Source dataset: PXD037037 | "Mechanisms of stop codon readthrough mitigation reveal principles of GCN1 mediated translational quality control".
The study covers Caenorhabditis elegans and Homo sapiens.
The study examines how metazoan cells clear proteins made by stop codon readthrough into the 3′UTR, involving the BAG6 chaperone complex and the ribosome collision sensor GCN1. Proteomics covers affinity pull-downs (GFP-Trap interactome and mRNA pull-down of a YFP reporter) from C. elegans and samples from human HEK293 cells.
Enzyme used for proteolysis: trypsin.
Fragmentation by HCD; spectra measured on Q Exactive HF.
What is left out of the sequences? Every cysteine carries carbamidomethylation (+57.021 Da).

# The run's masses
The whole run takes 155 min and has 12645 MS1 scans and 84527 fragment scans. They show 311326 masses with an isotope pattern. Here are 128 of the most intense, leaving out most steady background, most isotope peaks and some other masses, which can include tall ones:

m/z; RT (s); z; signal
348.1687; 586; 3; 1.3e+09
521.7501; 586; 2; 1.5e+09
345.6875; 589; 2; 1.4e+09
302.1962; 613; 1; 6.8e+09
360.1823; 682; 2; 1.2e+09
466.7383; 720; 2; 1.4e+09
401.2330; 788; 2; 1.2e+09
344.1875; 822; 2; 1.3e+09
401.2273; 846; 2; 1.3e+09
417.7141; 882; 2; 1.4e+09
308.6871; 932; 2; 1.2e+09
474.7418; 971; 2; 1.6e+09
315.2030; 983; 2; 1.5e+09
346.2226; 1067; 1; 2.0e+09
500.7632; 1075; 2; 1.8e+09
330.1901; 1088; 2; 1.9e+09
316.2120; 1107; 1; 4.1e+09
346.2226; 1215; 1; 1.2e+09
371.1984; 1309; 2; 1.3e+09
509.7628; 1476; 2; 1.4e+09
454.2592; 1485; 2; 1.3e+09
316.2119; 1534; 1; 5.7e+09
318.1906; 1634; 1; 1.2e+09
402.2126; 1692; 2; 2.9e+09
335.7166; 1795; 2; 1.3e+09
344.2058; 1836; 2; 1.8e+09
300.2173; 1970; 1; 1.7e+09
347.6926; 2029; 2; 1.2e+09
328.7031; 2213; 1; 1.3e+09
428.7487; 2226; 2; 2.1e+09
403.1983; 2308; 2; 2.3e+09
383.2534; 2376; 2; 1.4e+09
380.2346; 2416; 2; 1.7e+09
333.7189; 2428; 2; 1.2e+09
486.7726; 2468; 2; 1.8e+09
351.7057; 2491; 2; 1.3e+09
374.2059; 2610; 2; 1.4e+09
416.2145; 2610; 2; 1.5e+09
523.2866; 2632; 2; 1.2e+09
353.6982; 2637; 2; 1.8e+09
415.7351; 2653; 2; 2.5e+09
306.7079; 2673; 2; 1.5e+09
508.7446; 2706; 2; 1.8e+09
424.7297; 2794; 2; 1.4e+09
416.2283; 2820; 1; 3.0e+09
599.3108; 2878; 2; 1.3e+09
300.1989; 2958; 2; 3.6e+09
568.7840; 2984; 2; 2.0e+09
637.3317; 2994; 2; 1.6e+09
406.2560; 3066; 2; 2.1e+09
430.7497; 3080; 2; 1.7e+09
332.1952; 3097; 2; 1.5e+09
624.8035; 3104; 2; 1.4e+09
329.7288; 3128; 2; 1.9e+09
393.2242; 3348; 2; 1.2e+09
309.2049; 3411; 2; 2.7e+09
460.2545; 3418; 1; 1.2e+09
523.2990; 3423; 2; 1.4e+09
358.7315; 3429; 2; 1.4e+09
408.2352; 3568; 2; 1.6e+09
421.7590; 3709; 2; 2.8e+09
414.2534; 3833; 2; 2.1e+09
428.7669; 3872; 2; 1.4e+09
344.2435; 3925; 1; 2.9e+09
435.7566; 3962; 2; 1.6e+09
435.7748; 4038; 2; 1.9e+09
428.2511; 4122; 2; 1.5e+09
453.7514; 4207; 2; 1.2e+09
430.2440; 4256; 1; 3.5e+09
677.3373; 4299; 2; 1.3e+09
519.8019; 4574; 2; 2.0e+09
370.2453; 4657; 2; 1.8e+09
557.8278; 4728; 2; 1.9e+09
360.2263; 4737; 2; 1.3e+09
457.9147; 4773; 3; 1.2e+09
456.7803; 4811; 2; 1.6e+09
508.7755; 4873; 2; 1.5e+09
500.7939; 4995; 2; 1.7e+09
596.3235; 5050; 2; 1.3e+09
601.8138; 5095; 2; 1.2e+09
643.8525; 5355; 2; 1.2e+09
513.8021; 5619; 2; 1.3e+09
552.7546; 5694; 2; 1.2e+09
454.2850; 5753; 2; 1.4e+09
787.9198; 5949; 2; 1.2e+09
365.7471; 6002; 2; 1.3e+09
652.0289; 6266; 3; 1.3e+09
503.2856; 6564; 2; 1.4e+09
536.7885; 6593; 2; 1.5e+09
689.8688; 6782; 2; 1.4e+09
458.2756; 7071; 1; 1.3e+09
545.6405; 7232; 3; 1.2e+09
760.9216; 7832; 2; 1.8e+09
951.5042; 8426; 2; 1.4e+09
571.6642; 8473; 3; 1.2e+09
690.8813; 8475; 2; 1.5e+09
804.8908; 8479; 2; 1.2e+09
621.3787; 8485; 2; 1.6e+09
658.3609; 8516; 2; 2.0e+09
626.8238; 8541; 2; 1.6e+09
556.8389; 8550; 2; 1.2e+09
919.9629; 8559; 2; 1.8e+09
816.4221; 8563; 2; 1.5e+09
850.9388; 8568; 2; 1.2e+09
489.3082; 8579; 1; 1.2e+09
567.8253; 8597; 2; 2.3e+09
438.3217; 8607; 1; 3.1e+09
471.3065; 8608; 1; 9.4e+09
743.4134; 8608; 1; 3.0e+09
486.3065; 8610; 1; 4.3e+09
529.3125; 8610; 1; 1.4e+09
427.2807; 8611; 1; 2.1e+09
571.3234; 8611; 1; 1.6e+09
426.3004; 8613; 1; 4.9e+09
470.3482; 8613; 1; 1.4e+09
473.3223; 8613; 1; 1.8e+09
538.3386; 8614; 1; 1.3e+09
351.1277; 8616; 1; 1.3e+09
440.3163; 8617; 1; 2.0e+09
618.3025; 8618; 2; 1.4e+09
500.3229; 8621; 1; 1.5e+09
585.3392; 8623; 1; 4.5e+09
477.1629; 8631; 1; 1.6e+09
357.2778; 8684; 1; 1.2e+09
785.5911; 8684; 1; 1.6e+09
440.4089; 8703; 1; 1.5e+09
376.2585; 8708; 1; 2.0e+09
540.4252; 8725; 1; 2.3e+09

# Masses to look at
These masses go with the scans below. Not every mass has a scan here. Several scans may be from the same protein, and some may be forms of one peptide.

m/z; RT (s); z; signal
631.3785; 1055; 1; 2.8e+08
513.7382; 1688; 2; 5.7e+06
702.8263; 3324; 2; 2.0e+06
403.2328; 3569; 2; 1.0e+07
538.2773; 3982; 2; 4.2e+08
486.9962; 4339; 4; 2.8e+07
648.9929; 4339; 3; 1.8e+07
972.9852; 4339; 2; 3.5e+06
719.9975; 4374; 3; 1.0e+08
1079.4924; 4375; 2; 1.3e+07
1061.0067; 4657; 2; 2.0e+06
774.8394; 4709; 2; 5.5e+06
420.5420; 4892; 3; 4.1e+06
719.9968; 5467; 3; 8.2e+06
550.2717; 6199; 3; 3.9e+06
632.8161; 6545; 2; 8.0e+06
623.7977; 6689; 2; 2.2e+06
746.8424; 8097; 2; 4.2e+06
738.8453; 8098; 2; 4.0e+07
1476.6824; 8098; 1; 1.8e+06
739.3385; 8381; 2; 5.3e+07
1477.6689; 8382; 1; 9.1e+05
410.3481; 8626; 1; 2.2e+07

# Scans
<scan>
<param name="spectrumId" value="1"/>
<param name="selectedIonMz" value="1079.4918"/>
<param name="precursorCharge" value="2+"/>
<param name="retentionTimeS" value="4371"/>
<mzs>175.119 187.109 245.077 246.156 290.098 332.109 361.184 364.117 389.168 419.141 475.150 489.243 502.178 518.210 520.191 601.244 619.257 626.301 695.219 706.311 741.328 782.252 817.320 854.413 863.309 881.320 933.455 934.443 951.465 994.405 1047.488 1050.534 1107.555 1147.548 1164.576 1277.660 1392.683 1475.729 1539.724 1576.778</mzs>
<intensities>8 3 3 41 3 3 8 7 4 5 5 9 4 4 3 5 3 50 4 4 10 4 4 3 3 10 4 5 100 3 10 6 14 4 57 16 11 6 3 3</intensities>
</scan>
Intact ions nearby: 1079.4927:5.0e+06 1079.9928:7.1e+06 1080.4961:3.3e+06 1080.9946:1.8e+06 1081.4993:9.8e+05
Candidate peptides:
* VSSDETM[Oxidation]DIGGVPLDHQDAR: very high
Source protein: NADH dehydrogenase [ubiquinone] iron-sulfur protein 4, mitochondrial (lpd-5, Q9N4L8)
What each peak is:
175.119	y1+
187.109	b2+
245.077	internal DE
246.156	y2+
290.098	internal SSD
332.109	internal SDE
361.184	y3+
364.117	internal TM[Oxidation]D
389.168	b4+
419.141	internal SSDE
489.243	y4+
518.210	b5+
601.244	b6-H2O+
619.257	b6+
626.301	y5+
706.311	internal PLDHQD
741.328	y6+
817.320	b8-CH4SO+
854.413	y7+
863.309	b8-H2O+
881.320	b8+
933.455	y8-H2O+
934.443	y8-NH3+
951.465	y8+
994.405	b9+
1047.488	prec-CH4SO++
1050.534	y9+
1107.555	y10+
1147.548	y11-NH3+
1164.576	y11+
1277.660	y12+
1392.683	y13+
1475.729	y14-CH4SO+
1539.724	y14+
1576.778	y15-CH4SO+

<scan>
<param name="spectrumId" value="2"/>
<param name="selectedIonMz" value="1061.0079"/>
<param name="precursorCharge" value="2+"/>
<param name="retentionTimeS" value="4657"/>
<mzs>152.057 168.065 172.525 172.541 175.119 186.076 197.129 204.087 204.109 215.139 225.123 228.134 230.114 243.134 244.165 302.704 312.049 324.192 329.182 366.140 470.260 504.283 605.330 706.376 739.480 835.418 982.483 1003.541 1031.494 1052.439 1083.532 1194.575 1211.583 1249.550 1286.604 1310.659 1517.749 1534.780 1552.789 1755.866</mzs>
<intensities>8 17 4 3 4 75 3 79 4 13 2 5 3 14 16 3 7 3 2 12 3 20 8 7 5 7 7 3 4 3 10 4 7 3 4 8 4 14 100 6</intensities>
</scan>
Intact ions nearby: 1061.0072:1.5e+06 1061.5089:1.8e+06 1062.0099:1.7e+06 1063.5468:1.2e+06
Candidate peptides:
* EIVQTFETTPYPK, carrying O-linked sugar of composition HexNAc2Hex1 (+568.212 Da) at an undetermined site: high
Source protein: Prion-like-(Q/N-rich)-domain-bearing protein (CELE_ZK180.6, Q23447)
What each peak is:
168.065	oxonium HexNAc-2H2O
186.076	oxonium HexNAc-H2O
204.087	oxonium HexNAc
215.139	a2+
225.123	b2-H2O+
228.134	internal VQ
230.114	internal QT
243.134	b2+
244.165	y2+
324.192	b3-H2O+
329.182	internal VQT
366.140	oxonium HexHexNAc
470.260	b4+
504.283	y4+
605.330	y5+
706.376	y6+
835.418	y7+
982.483	y8+
1031.494	b9-H2O+
1083.532	y9+
1194.575	y10-NH3+
1211.583	y10+
1310.659	y11+
1552.789	Y0+
1755.866	Y1+

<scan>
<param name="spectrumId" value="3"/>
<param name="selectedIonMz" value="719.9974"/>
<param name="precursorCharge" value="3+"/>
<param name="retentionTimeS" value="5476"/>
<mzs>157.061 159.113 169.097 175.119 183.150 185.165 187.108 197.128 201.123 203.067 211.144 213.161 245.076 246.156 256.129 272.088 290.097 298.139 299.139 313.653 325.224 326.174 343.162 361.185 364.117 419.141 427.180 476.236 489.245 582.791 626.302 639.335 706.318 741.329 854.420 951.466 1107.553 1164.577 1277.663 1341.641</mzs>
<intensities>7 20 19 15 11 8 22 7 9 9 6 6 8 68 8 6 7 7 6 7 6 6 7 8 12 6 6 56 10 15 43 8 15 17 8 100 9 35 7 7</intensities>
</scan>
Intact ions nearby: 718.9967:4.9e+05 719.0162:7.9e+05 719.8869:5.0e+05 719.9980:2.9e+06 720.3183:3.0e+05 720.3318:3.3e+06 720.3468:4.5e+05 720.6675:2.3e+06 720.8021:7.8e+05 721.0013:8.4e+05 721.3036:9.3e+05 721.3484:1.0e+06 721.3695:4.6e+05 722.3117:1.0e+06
The same neutral mass as scan 1, at another charge, but 18 min later. The peaks in common include scan 1's y4+, y5+, y6+, y7+, y8+, y10+, y11+ and y12+.
Candidate peptides:
* VSSDETM[Oxidation]DIGGVPLDHQDAR: very high
Source protein: NADH dehydrogenase [ubiquinone] iron-sulfur protein 4, mitochondrial (lpd-5, Q9N4L8)
What each peak is:
159.113	a2+
169.097	b2-H2O+
175.119	y1+
183.150	internal PL-CO
187.108	b2+
197.128	internal VP
203.067	internal SD
211.144	internal PL
245.076	internal DE
246.156	y2+
256.129	b3-H2O+
272.088	internal SSD-H2O
290.097	internal SSD
313.653	y5++
326.174	internal PLD
343.162	internal DIGG
361.185	y3+
364.117	internal TM[Oxidation]D
419.141	internal SSDE
476.236	y8++
489.245	y4+
582.791	y11++
626.302	y5+
639.335	y12++
706.318	internal PLDHQD
741.329	y6+
854.420	y7+
951.466	y8+
1107.553	y10+
1164.577	y11+
1277.663	y12+

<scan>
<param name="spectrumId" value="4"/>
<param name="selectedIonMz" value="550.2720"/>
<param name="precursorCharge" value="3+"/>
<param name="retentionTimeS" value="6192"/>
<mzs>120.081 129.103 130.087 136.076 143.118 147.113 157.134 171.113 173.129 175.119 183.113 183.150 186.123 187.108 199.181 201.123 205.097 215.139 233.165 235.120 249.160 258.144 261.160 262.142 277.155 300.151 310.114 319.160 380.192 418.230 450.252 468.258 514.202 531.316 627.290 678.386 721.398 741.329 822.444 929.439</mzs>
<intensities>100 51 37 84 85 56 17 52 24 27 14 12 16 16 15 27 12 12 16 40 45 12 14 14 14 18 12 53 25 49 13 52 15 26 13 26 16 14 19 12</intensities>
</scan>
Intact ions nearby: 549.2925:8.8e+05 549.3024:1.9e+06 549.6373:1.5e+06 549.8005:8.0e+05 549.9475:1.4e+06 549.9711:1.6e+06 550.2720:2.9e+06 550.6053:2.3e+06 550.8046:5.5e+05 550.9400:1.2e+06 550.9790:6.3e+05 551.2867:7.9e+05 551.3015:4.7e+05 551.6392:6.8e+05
Candidate peptides:
* GFHGDLNETFLVGDK: very high
Source protein: Methionine aminopeptidase (map-1, Q965Y1)
What each peak is:
120.081	imm. F
129.103	y1-H2O+
130.087	y1-NH3+
147.113	y1+
205.097	b2+
262.142	y2+
310.114	internal HGD
319.160	y3+
418.230	y4+
514.202	b5+
531.316	y5+
627.290	b6+
678.386	y6+
741.329	b7+

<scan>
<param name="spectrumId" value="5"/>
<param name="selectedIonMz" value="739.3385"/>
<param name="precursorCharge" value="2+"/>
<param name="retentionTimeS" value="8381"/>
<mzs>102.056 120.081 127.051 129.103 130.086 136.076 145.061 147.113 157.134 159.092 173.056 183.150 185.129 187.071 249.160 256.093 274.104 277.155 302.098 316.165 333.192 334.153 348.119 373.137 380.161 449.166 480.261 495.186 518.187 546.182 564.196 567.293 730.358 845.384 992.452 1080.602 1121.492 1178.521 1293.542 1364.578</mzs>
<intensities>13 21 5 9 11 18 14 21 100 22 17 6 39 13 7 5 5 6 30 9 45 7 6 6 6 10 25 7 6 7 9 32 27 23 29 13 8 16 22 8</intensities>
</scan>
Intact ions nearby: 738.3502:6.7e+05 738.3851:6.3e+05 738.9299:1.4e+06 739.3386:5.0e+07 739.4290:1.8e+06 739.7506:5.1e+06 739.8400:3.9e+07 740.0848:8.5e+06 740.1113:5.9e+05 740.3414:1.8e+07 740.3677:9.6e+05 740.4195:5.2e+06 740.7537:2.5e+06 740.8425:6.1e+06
Candidate peptides:
* LAN[Deamidated]GEFDYSFWK: very high
Source protein: NADH dehydrogenase [ubiquinone] 1 beta subcomplex subunit 10 (ndub-10, Q93831)
What each peak is:
102.056	imm. E
120.081	imm. F
129.103	y1-H2O+
130.086	y1-NH3+
136.076	imm. Y
145.061	internal N[Deamidated]G-CO
147.113	y1+
157.134	a2+
159.092	imm. W
173.056	internal N[Deamidated]G
185.129	b2+
187.071	internal AN[Deamidated]
302.098	internal N[Deamidated]GE
316.165	y2-NH3+
333.192	y2+
334.153	internal FW
373.137	internal AN[Deamidated]GE
449.166	internal N[Deamidated]GEF
480.261	y3+
567.293	y4+
730.358	y5+
845.384	y6+
992.452	y7+
1121.492	y8+
1178.521	y9+
1293.542	y10+
1364.578	y11+

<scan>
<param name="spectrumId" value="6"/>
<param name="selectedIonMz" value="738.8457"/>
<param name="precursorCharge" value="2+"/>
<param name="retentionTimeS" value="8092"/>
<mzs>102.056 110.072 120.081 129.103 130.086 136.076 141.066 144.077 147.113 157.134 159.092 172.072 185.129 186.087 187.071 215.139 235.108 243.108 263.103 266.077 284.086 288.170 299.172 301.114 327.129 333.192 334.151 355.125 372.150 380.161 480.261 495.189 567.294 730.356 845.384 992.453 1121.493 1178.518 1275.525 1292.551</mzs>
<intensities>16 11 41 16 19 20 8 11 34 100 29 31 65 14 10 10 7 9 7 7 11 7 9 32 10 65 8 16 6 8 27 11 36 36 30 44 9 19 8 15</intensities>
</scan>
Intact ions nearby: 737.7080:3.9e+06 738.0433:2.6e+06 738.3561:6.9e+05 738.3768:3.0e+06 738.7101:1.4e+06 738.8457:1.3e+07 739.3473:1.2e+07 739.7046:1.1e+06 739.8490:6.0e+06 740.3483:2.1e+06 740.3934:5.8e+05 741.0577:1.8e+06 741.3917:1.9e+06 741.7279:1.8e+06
Against scan 5, this peptide measures about 0.99 Da lighter. The peaks in common include scan 5's y2+, y3+, y4+, y5+, y6+, y7+, y8+ and y9+. Moved by the same mass: scan 5's y10+ to 1292.551.
Candidate peptides:
* LANGEFDYSFWK: very high
Source protein: NADH dehydrogenase [ubiquinone] 1 beta subcomplex subunit 10 (ndub-10, Q93831)
What each peak is:
102.056	imm. E
120.081	imm. F
129.103	y1-H2O+
130.086	y1-NH3+
136.076	imm. Y
144.077	internal NG-CO
147.113	y1+
157.134	a2+
159.092	imm. W
172.072	internal NG
185.129	b2+
186.087	internal AN
187.071	internal GE
235.108	internal SF
243.108	internal ANG
263.103	internal FD
299.172	b3+
301.114	internal NGE
333.192	y2+
372.150	internal ANGE
480.261	y3+
567.294	y4+
730.356	y5+
845.384	y6+
992.453	y7+
1121.493	y8+
1178.518	y9+
1275.525	y10-NH3+
1292.551	y10+

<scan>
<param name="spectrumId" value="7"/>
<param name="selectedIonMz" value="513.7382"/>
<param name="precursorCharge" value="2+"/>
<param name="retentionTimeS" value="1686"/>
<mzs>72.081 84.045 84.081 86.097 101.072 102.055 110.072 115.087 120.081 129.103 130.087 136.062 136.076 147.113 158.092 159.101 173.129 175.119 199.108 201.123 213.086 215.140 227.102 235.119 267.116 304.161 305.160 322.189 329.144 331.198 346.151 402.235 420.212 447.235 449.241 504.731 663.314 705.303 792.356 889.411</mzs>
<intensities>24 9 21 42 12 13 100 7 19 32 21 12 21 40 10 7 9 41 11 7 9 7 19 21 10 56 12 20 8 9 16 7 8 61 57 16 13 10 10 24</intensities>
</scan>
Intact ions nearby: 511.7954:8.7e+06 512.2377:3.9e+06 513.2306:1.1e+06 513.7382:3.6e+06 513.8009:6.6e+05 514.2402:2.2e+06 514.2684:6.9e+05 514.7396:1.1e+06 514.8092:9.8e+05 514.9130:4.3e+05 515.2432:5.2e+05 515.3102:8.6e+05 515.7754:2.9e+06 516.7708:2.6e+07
Candidate peptides:
* HPEIMDER: very high
Source protein: NADH dehydrogenase [ubiquinone] 1 beta subcomplex subunit 10 (ndub-10, Q93831)
What each peak is:
84.045	imm. E-H2O
86.097	imm. L/I
102.055	imm. E
110.072	imm. H
158.092	y1-NH3+
175.119	y1+
199.108	internal PE-CO
227.102	internal PE
235.119	b2+
304.161	y2+
346.151	b3-H2O+
504.731	prec-H2O++
663.314	y5+
705.303	b6-H2O+
792.356	y6+
889.411	y7+

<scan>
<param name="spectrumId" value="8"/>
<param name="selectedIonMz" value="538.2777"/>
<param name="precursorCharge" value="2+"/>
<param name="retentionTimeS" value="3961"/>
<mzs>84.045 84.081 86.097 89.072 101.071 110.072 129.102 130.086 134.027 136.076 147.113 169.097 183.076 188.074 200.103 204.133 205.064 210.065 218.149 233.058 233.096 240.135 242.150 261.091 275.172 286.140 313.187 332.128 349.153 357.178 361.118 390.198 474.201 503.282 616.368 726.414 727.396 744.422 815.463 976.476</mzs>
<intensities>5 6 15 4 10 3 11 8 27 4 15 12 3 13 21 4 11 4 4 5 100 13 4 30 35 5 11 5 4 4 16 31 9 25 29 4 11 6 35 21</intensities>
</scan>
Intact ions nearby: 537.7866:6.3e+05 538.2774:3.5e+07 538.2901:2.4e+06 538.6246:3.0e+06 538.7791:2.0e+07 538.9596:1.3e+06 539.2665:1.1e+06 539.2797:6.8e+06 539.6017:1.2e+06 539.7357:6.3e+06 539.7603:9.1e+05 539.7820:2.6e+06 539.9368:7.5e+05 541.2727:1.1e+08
Candidate peptides:
* [Acetyl]-M[Oxidation]AAIQDGLAK: low
* [Acetyl]-M[Oxidation]AAQIDGLAK: very low
Source protein: Secretogranin-3 (SCG3, Q8WXD2, Homo sapiens), if the peptide is right
What each peak is (first sequence):
84.045	imm. Q-NH3
84.081	imm. K-NH3
86.097	imm. L/I
101.071	imm. Q
129.102	y1-H2O+
130.086	y1-NH3+
147.113	y1+
218.149	y2+
233.096	a2+
242.150	internal IQ
261.091	b2+
286.140	internal DGL
313.187	internal AIQ
332.128	b3+
357.178	internal IQD
503.282	y5+
726.414	y7-H2O+
727.396	y7-NH3+
744.422	y7+
815.463	y8+

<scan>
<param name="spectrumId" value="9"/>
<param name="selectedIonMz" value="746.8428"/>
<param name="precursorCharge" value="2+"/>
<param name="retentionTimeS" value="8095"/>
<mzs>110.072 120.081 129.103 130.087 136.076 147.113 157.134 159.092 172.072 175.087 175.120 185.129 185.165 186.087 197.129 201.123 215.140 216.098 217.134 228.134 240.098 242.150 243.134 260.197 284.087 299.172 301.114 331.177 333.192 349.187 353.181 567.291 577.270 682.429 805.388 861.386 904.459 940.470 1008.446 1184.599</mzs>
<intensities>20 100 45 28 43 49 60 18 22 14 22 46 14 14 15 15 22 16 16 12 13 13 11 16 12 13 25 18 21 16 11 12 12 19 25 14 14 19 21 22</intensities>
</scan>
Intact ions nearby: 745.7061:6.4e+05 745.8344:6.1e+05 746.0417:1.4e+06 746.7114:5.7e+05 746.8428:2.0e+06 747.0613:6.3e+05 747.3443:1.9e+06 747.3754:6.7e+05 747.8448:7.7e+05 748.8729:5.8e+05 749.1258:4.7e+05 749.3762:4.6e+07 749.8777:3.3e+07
Against scan 6, the neutral mass is about 15.99 Da heavier. The peaks in common include scan 6's b2+, b3+ and y1+. Shifted by that mass: scan 6's y2+ to 349.187, y6+ to 861.386, y7+ to 1008.446.
Candidate peptides:
* LANGEFDYSFW[Oxidation]K: low
Source protein: NADH dehydrogenase [ubiquinone] 1 beta subcomplex subunit 10 (ndub-10, Q93831), if the peptide is right
What each peak is:
120.081	imm. F
129.103	y1-H2O+
130.087	y1-NH3+
136.076	imm. Y
147.113	y1+
157.134	a2+
159.092	imm. W
172.072	internal NG
185.129	b2+
186.087	internal AN
299.172	b3+
301.114	internal NGE
331.177	y2-H2O+
349.187	y2+
861.386	y6+
1008.446	y7+

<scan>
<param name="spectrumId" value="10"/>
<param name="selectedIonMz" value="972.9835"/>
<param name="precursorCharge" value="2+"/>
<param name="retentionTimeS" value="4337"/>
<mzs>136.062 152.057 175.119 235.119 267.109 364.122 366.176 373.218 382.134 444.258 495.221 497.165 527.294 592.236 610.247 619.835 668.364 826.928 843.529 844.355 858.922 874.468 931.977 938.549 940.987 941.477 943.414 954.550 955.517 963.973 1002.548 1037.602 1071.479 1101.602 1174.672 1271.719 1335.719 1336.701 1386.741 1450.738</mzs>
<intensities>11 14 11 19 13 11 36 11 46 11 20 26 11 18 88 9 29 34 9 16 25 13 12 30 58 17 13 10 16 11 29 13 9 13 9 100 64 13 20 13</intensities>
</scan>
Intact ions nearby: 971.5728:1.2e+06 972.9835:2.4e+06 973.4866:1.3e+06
Candidate peptides:
* IDHEDPHVQALVM[Oxidation]APTR: very high
Source protein: Eukaryotic initiation factor 4A (inf-1, P27639)
What each peak is:
175.119	y1+
235.119	internal PH
267.109	internal HE
364.122	internal DHE-H2O
366.176	b3+
373.218	y3+
382.134	internal DHE
444.258	y4+
495.221	b4+
497.165	internal DHED
527.294	y5-CH4SO+
592.236	b5-H2O+
610.247	b5+
619.835	y11++
668.364	y12++
826.928	y15-CH4SO++
844.355	b7+
858.922	y15++
874.468	y8+
940.987	prec-CH4SO++
943.414	b8+
963.973	prec-H2O++
1002.548	y9+
1037.602	y10-CH4SO+
1071.479	b9+
1101.602	y10+
1174.672	y11-CH4SO+
1271.719	y12-CH4SO+
1335.719	y12+
1386.741	y13-CH4SO+
1450.738	y13+

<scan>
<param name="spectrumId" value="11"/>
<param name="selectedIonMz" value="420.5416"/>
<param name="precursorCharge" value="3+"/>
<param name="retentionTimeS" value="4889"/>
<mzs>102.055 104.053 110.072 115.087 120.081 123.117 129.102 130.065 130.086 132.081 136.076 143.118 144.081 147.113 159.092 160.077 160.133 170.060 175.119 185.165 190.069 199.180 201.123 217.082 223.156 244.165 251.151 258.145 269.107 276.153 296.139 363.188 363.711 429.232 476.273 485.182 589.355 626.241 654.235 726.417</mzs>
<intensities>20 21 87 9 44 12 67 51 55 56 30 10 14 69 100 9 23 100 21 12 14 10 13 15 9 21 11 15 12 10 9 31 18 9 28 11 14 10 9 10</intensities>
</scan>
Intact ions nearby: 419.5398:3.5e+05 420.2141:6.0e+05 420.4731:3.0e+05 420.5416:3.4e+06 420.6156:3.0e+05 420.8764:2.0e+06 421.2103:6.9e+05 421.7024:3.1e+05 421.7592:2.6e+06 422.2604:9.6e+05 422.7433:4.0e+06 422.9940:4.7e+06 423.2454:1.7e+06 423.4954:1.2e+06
Candidate peptides:
* WTDMHILSEK: very high
Source protein: Xaa-Pro dipeptidase (CELE_K12C11.1, O44995)
What each peak is:
102.055	imm. E
104.053	imm. M
110.072	imm. H
129.102	y1-H2O+
130.086	y1-NH3+
147.113	y1+
159.092	imm. W
201.123	internal LS
217.082	internal TD
223.156	internal HI-CO
251.151	internal HI
258.145	y2-H2O+
269.107	internal MH
276.153	y2+
363.188	y3+
363.711	y6++
429.232	y7++
476.273	y4+
485.182	internal TDMH
589.355	y5+
726.417	y6+

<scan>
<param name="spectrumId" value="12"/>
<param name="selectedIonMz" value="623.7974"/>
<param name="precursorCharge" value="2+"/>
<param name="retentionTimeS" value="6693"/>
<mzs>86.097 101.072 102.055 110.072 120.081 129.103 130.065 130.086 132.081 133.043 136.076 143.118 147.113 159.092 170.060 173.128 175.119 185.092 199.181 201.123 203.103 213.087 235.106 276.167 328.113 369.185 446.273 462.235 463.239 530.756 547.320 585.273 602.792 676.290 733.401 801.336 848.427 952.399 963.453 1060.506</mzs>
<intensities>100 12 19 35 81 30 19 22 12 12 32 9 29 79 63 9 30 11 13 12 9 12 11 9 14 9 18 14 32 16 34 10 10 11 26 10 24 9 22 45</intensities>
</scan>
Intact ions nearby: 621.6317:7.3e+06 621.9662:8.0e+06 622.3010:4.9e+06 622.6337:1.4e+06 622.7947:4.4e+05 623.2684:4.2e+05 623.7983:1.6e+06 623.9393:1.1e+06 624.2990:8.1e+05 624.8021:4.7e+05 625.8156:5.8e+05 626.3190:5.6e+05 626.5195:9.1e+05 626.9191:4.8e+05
Candidate peptides:
* WPDDWTAVTR: very high
Source protein: Methionine aminopeptidase (map-1, Q965Y1)
What each peak is:
159.092	imm. W
175.119	y1+
276.167	y2+
328.113	internal PDD
446.273	y4+
530.756	y9++
547.320	y5+
733.401	y6+
848.427	y7+
963.453	y8+
1060.506	y9+

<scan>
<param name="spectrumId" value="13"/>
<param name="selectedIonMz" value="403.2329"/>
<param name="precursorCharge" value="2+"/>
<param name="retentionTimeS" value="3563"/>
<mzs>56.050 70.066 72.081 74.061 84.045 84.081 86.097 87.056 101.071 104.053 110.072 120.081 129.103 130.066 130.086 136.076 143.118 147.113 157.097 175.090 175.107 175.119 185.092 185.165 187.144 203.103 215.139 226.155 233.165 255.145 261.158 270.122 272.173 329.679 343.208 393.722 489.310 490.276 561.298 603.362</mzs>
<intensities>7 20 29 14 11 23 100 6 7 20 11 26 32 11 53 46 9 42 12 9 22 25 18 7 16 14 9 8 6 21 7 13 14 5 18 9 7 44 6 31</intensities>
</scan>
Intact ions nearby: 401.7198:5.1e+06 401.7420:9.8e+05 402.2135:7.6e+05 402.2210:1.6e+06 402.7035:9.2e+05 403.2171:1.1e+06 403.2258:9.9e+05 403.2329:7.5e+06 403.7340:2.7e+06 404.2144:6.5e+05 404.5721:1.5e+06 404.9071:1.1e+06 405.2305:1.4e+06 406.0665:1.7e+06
Candidate peptides:
* TTLFAPR: very high
Source protein: Xaa-Pro dipeptidase (CELE_K12C11.1, O44995)
What each peak is:
70.066	imm. P
74.061	a1+
86.097	imm. L/I
120.081	imm. F
175.107	a2+
175.119	y1+
185.092	b2-H2O+
187.144	internal TL-CO
203.103	b2+
215.139	internal TL
233.165	internal LF-CO
255.145	y2-NH3+
261.158	internal LF
272.173	y2+
343.208	y3+
490.276	y4+
603.362	y5+

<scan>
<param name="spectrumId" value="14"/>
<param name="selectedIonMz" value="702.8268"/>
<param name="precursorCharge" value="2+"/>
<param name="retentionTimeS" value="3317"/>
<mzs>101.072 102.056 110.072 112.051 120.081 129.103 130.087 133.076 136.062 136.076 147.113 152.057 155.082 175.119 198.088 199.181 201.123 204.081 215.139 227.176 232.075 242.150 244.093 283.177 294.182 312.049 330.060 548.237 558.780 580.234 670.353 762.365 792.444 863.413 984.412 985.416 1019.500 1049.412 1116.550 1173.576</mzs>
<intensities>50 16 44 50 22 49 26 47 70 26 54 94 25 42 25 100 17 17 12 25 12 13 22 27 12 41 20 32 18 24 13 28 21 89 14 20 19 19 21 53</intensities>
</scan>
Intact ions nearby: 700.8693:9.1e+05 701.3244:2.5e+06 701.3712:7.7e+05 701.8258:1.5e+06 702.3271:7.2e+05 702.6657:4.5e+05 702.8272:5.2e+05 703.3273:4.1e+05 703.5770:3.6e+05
Candidate peptides:
* ACGPGVTTEEIDR: very high
Source protein: Methionine aminopeptidase (map-1, Q965Y1)
What each peak is:
102.056	imm. E
175.119	y1+
204.081	a2+
232.075	b2+
558.780	y10++
762.365	y6+
863.413	y7+
984.412	b10-H2O+
1019.500	y9+
1116.550	y10+
1173.576	y11+

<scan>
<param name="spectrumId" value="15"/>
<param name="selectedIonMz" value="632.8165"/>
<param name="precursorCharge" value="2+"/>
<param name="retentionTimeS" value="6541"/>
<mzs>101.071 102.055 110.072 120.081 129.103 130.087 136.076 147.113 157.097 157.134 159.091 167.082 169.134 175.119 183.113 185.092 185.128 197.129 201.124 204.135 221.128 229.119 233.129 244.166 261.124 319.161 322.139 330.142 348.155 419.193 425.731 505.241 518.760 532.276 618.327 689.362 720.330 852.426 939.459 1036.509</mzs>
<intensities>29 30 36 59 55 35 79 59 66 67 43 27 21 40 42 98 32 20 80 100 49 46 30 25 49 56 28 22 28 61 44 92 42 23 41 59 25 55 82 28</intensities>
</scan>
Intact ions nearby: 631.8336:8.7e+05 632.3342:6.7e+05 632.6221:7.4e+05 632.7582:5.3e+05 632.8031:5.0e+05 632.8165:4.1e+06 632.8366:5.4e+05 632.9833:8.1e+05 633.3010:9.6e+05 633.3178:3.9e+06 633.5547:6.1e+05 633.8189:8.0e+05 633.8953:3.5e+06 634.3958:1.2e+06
Candidate peptides:
* LDPSYAIWDGK: very high
Source protein: Xaa-Pro dipeptidase (CELE_K12C11.1, O44995)
What each peak is:
129.103	y1-H2O+
130.087	y1-NH3+
136.076	imm. Y
147.113	y1+
157.097	internal PS-CO
157.134	internal AI-CO
159.091	imm. W
167.082	internal PS-H2O
185.092	internal PS
185.128	internal AI
201.124	a2+
204.135	y2+
229.119	b2+
319.161	y3+
322.139	internal SYA
330.142	internal PSY-H2O
348.155	internal PSY
419.193	internal PSYA
505.241	y4+
518.760	y9++
532.276	internal PSYAI
618.327	y5+
689.362	y6+
852.426	y7+
939.459	y8+
1036.509	y9+

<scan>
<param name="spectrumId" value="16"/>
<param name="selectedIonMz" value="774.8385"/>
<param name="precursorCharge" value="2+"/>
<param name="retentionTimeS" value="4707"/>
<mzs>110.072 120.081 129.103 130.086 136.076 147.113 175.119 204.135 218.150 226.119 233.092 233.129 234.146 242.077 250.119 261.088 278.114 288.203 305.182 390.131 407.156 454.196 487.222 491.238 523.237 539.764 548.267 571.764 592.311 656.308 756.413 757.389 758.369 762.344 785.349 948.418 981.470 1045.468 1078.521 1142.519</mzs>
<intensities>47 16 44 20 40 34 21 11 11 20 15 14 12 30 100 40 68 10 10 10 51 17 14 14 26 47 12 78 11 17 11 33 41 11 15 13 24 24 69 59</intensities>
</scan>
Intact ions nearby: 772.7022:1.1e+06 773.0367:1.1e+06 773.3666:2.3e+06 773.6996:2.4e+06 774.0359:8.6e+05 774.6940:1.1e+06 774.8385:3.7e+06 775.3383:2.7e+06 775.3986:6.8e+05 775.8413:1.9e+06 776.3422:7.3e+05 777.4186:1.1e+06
Candidate peptides:
* NYEPPYEFQM[Oxidation]SK: very high
Source protein: NADH dehydrogenase [ubiquinone] 1 beta subcomplex subunit 10 (ndub-10, Q93831)
What each peak is:
120.081	imm. F
129.103	y1-H2O+
130.086	y1-NH3+
136.076	imm. Y
147.113	y1+
234.146	y2+
250.119	a2+
261.088	b2-NH3+
278.114	b2+
390.131	b3-NH3+
407.156	b3+
487.222	internal YEPP
491.238	y8-CH4SO++
523.237	y8++
539.764	y9-CH4SO++
571.764	y9++
592.311	y5-CH4SO+
656.308	y5+
762.344	internal PPYEFQ
785.349	y6+
948.418	y7+
981.470	y8-CH4SO+
1045.468	y8+
1078.521	y9-CH4SO+
1142.519	y9+

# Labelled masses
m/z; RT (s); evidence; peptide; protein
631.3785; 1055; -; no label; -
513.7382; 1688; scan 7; HPEIMDER; ndub-10
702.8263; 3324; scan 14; ACGPGVTTEEIDR; map-1
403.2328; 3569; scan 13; TTLFAPR; Xaa-Pro dipeptidase (O44995)
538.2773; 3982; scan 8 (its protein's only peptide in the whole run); [Acetyl]-M[Oxidation]AAIQDGLAK (only a guess); SCG3, if the peptide is right (rests on one peptide)
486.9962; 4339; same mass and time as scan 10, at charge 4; IDHEDPHVQALVM[Oxidation]APTR; inf-1
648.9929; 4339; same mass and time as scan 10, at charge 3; IDHEDPHVQALVM[Oxidation]APTR; inf-1
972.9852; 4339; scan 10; IDHEDPHVQALVM[Oxidation]APTR; inf-1
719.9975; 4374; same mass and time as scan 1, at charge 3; VSSDETM[Oxidation]DIGGVPLDHQDAR; lpd-5
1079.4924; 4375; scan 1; VSSDETM[Oxidation]DIGGVPLDHQDAR; lpd-5
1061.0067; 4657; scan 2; EIVQTFETTPYPK, carrying O-linked sugar of composition HexNAc2Hex1 (+568.212 Da) at an undetermined site; Prion-like-(Q/N-rich)-domain-bearing protein (Q23447)
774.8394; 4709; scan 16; NYEPPYEFQM[Oxidation]SK; ndub-10
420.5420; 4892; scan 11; WTDMHILSEK; Xaa-Pro dipeptidase (O44995)
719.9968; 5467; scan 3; VSSDETM[Oxidation]DIGGVPLDHQDAR; lpd-5
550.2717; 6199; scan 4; GFHGDLNETFLVGDK; map-1
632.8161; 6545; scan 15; LDPSYAIWDGK; Xaa-Pro dipeptidase (O44995)
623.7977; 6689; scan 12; WPDDWTAVTR; map-1
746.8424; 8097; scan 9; LANGEFDYSFW[Oxidation]K (uncertain); ndub-10, if the peptide is right
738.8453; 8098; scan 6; LANGEFDYSFWK; ndub-10
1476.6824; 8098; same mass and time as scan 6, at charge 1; LANGEFDYSFWK; ndub-10
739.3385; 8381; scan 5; LAN[Deamidated]GEFDYSFWK; ndub-10
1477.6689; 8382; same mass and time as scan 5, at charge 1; LAN[Deamidated]GEFDYSFWK; ndub-10
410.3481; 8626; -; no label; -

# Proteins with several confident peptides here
- Scans 4, 12 and 14: 3 peptides of Methionine aminopeptidase (map-1, Q965Y1). These scans cover residues 137-149, 208-222 and 322-331 of its 371 residues.
- Scans 5, 6, 7 and 16: 3 peptides of NADH dehydrogenase [ubiquinone] 1 beta subcomplex subunit 10 (ndub-10, Q93831). These scans cover residues 172-179, 190-201 and 211-222 of its 260 residues. Scan 9 may belong here too.
- Scans 11, 13 and 15: 3 peptides of Xaa-Pro dipeptidase (CELE_K12C11.1, O44995). These scans cover residues 87-104 and 323-332 of its 498 residues.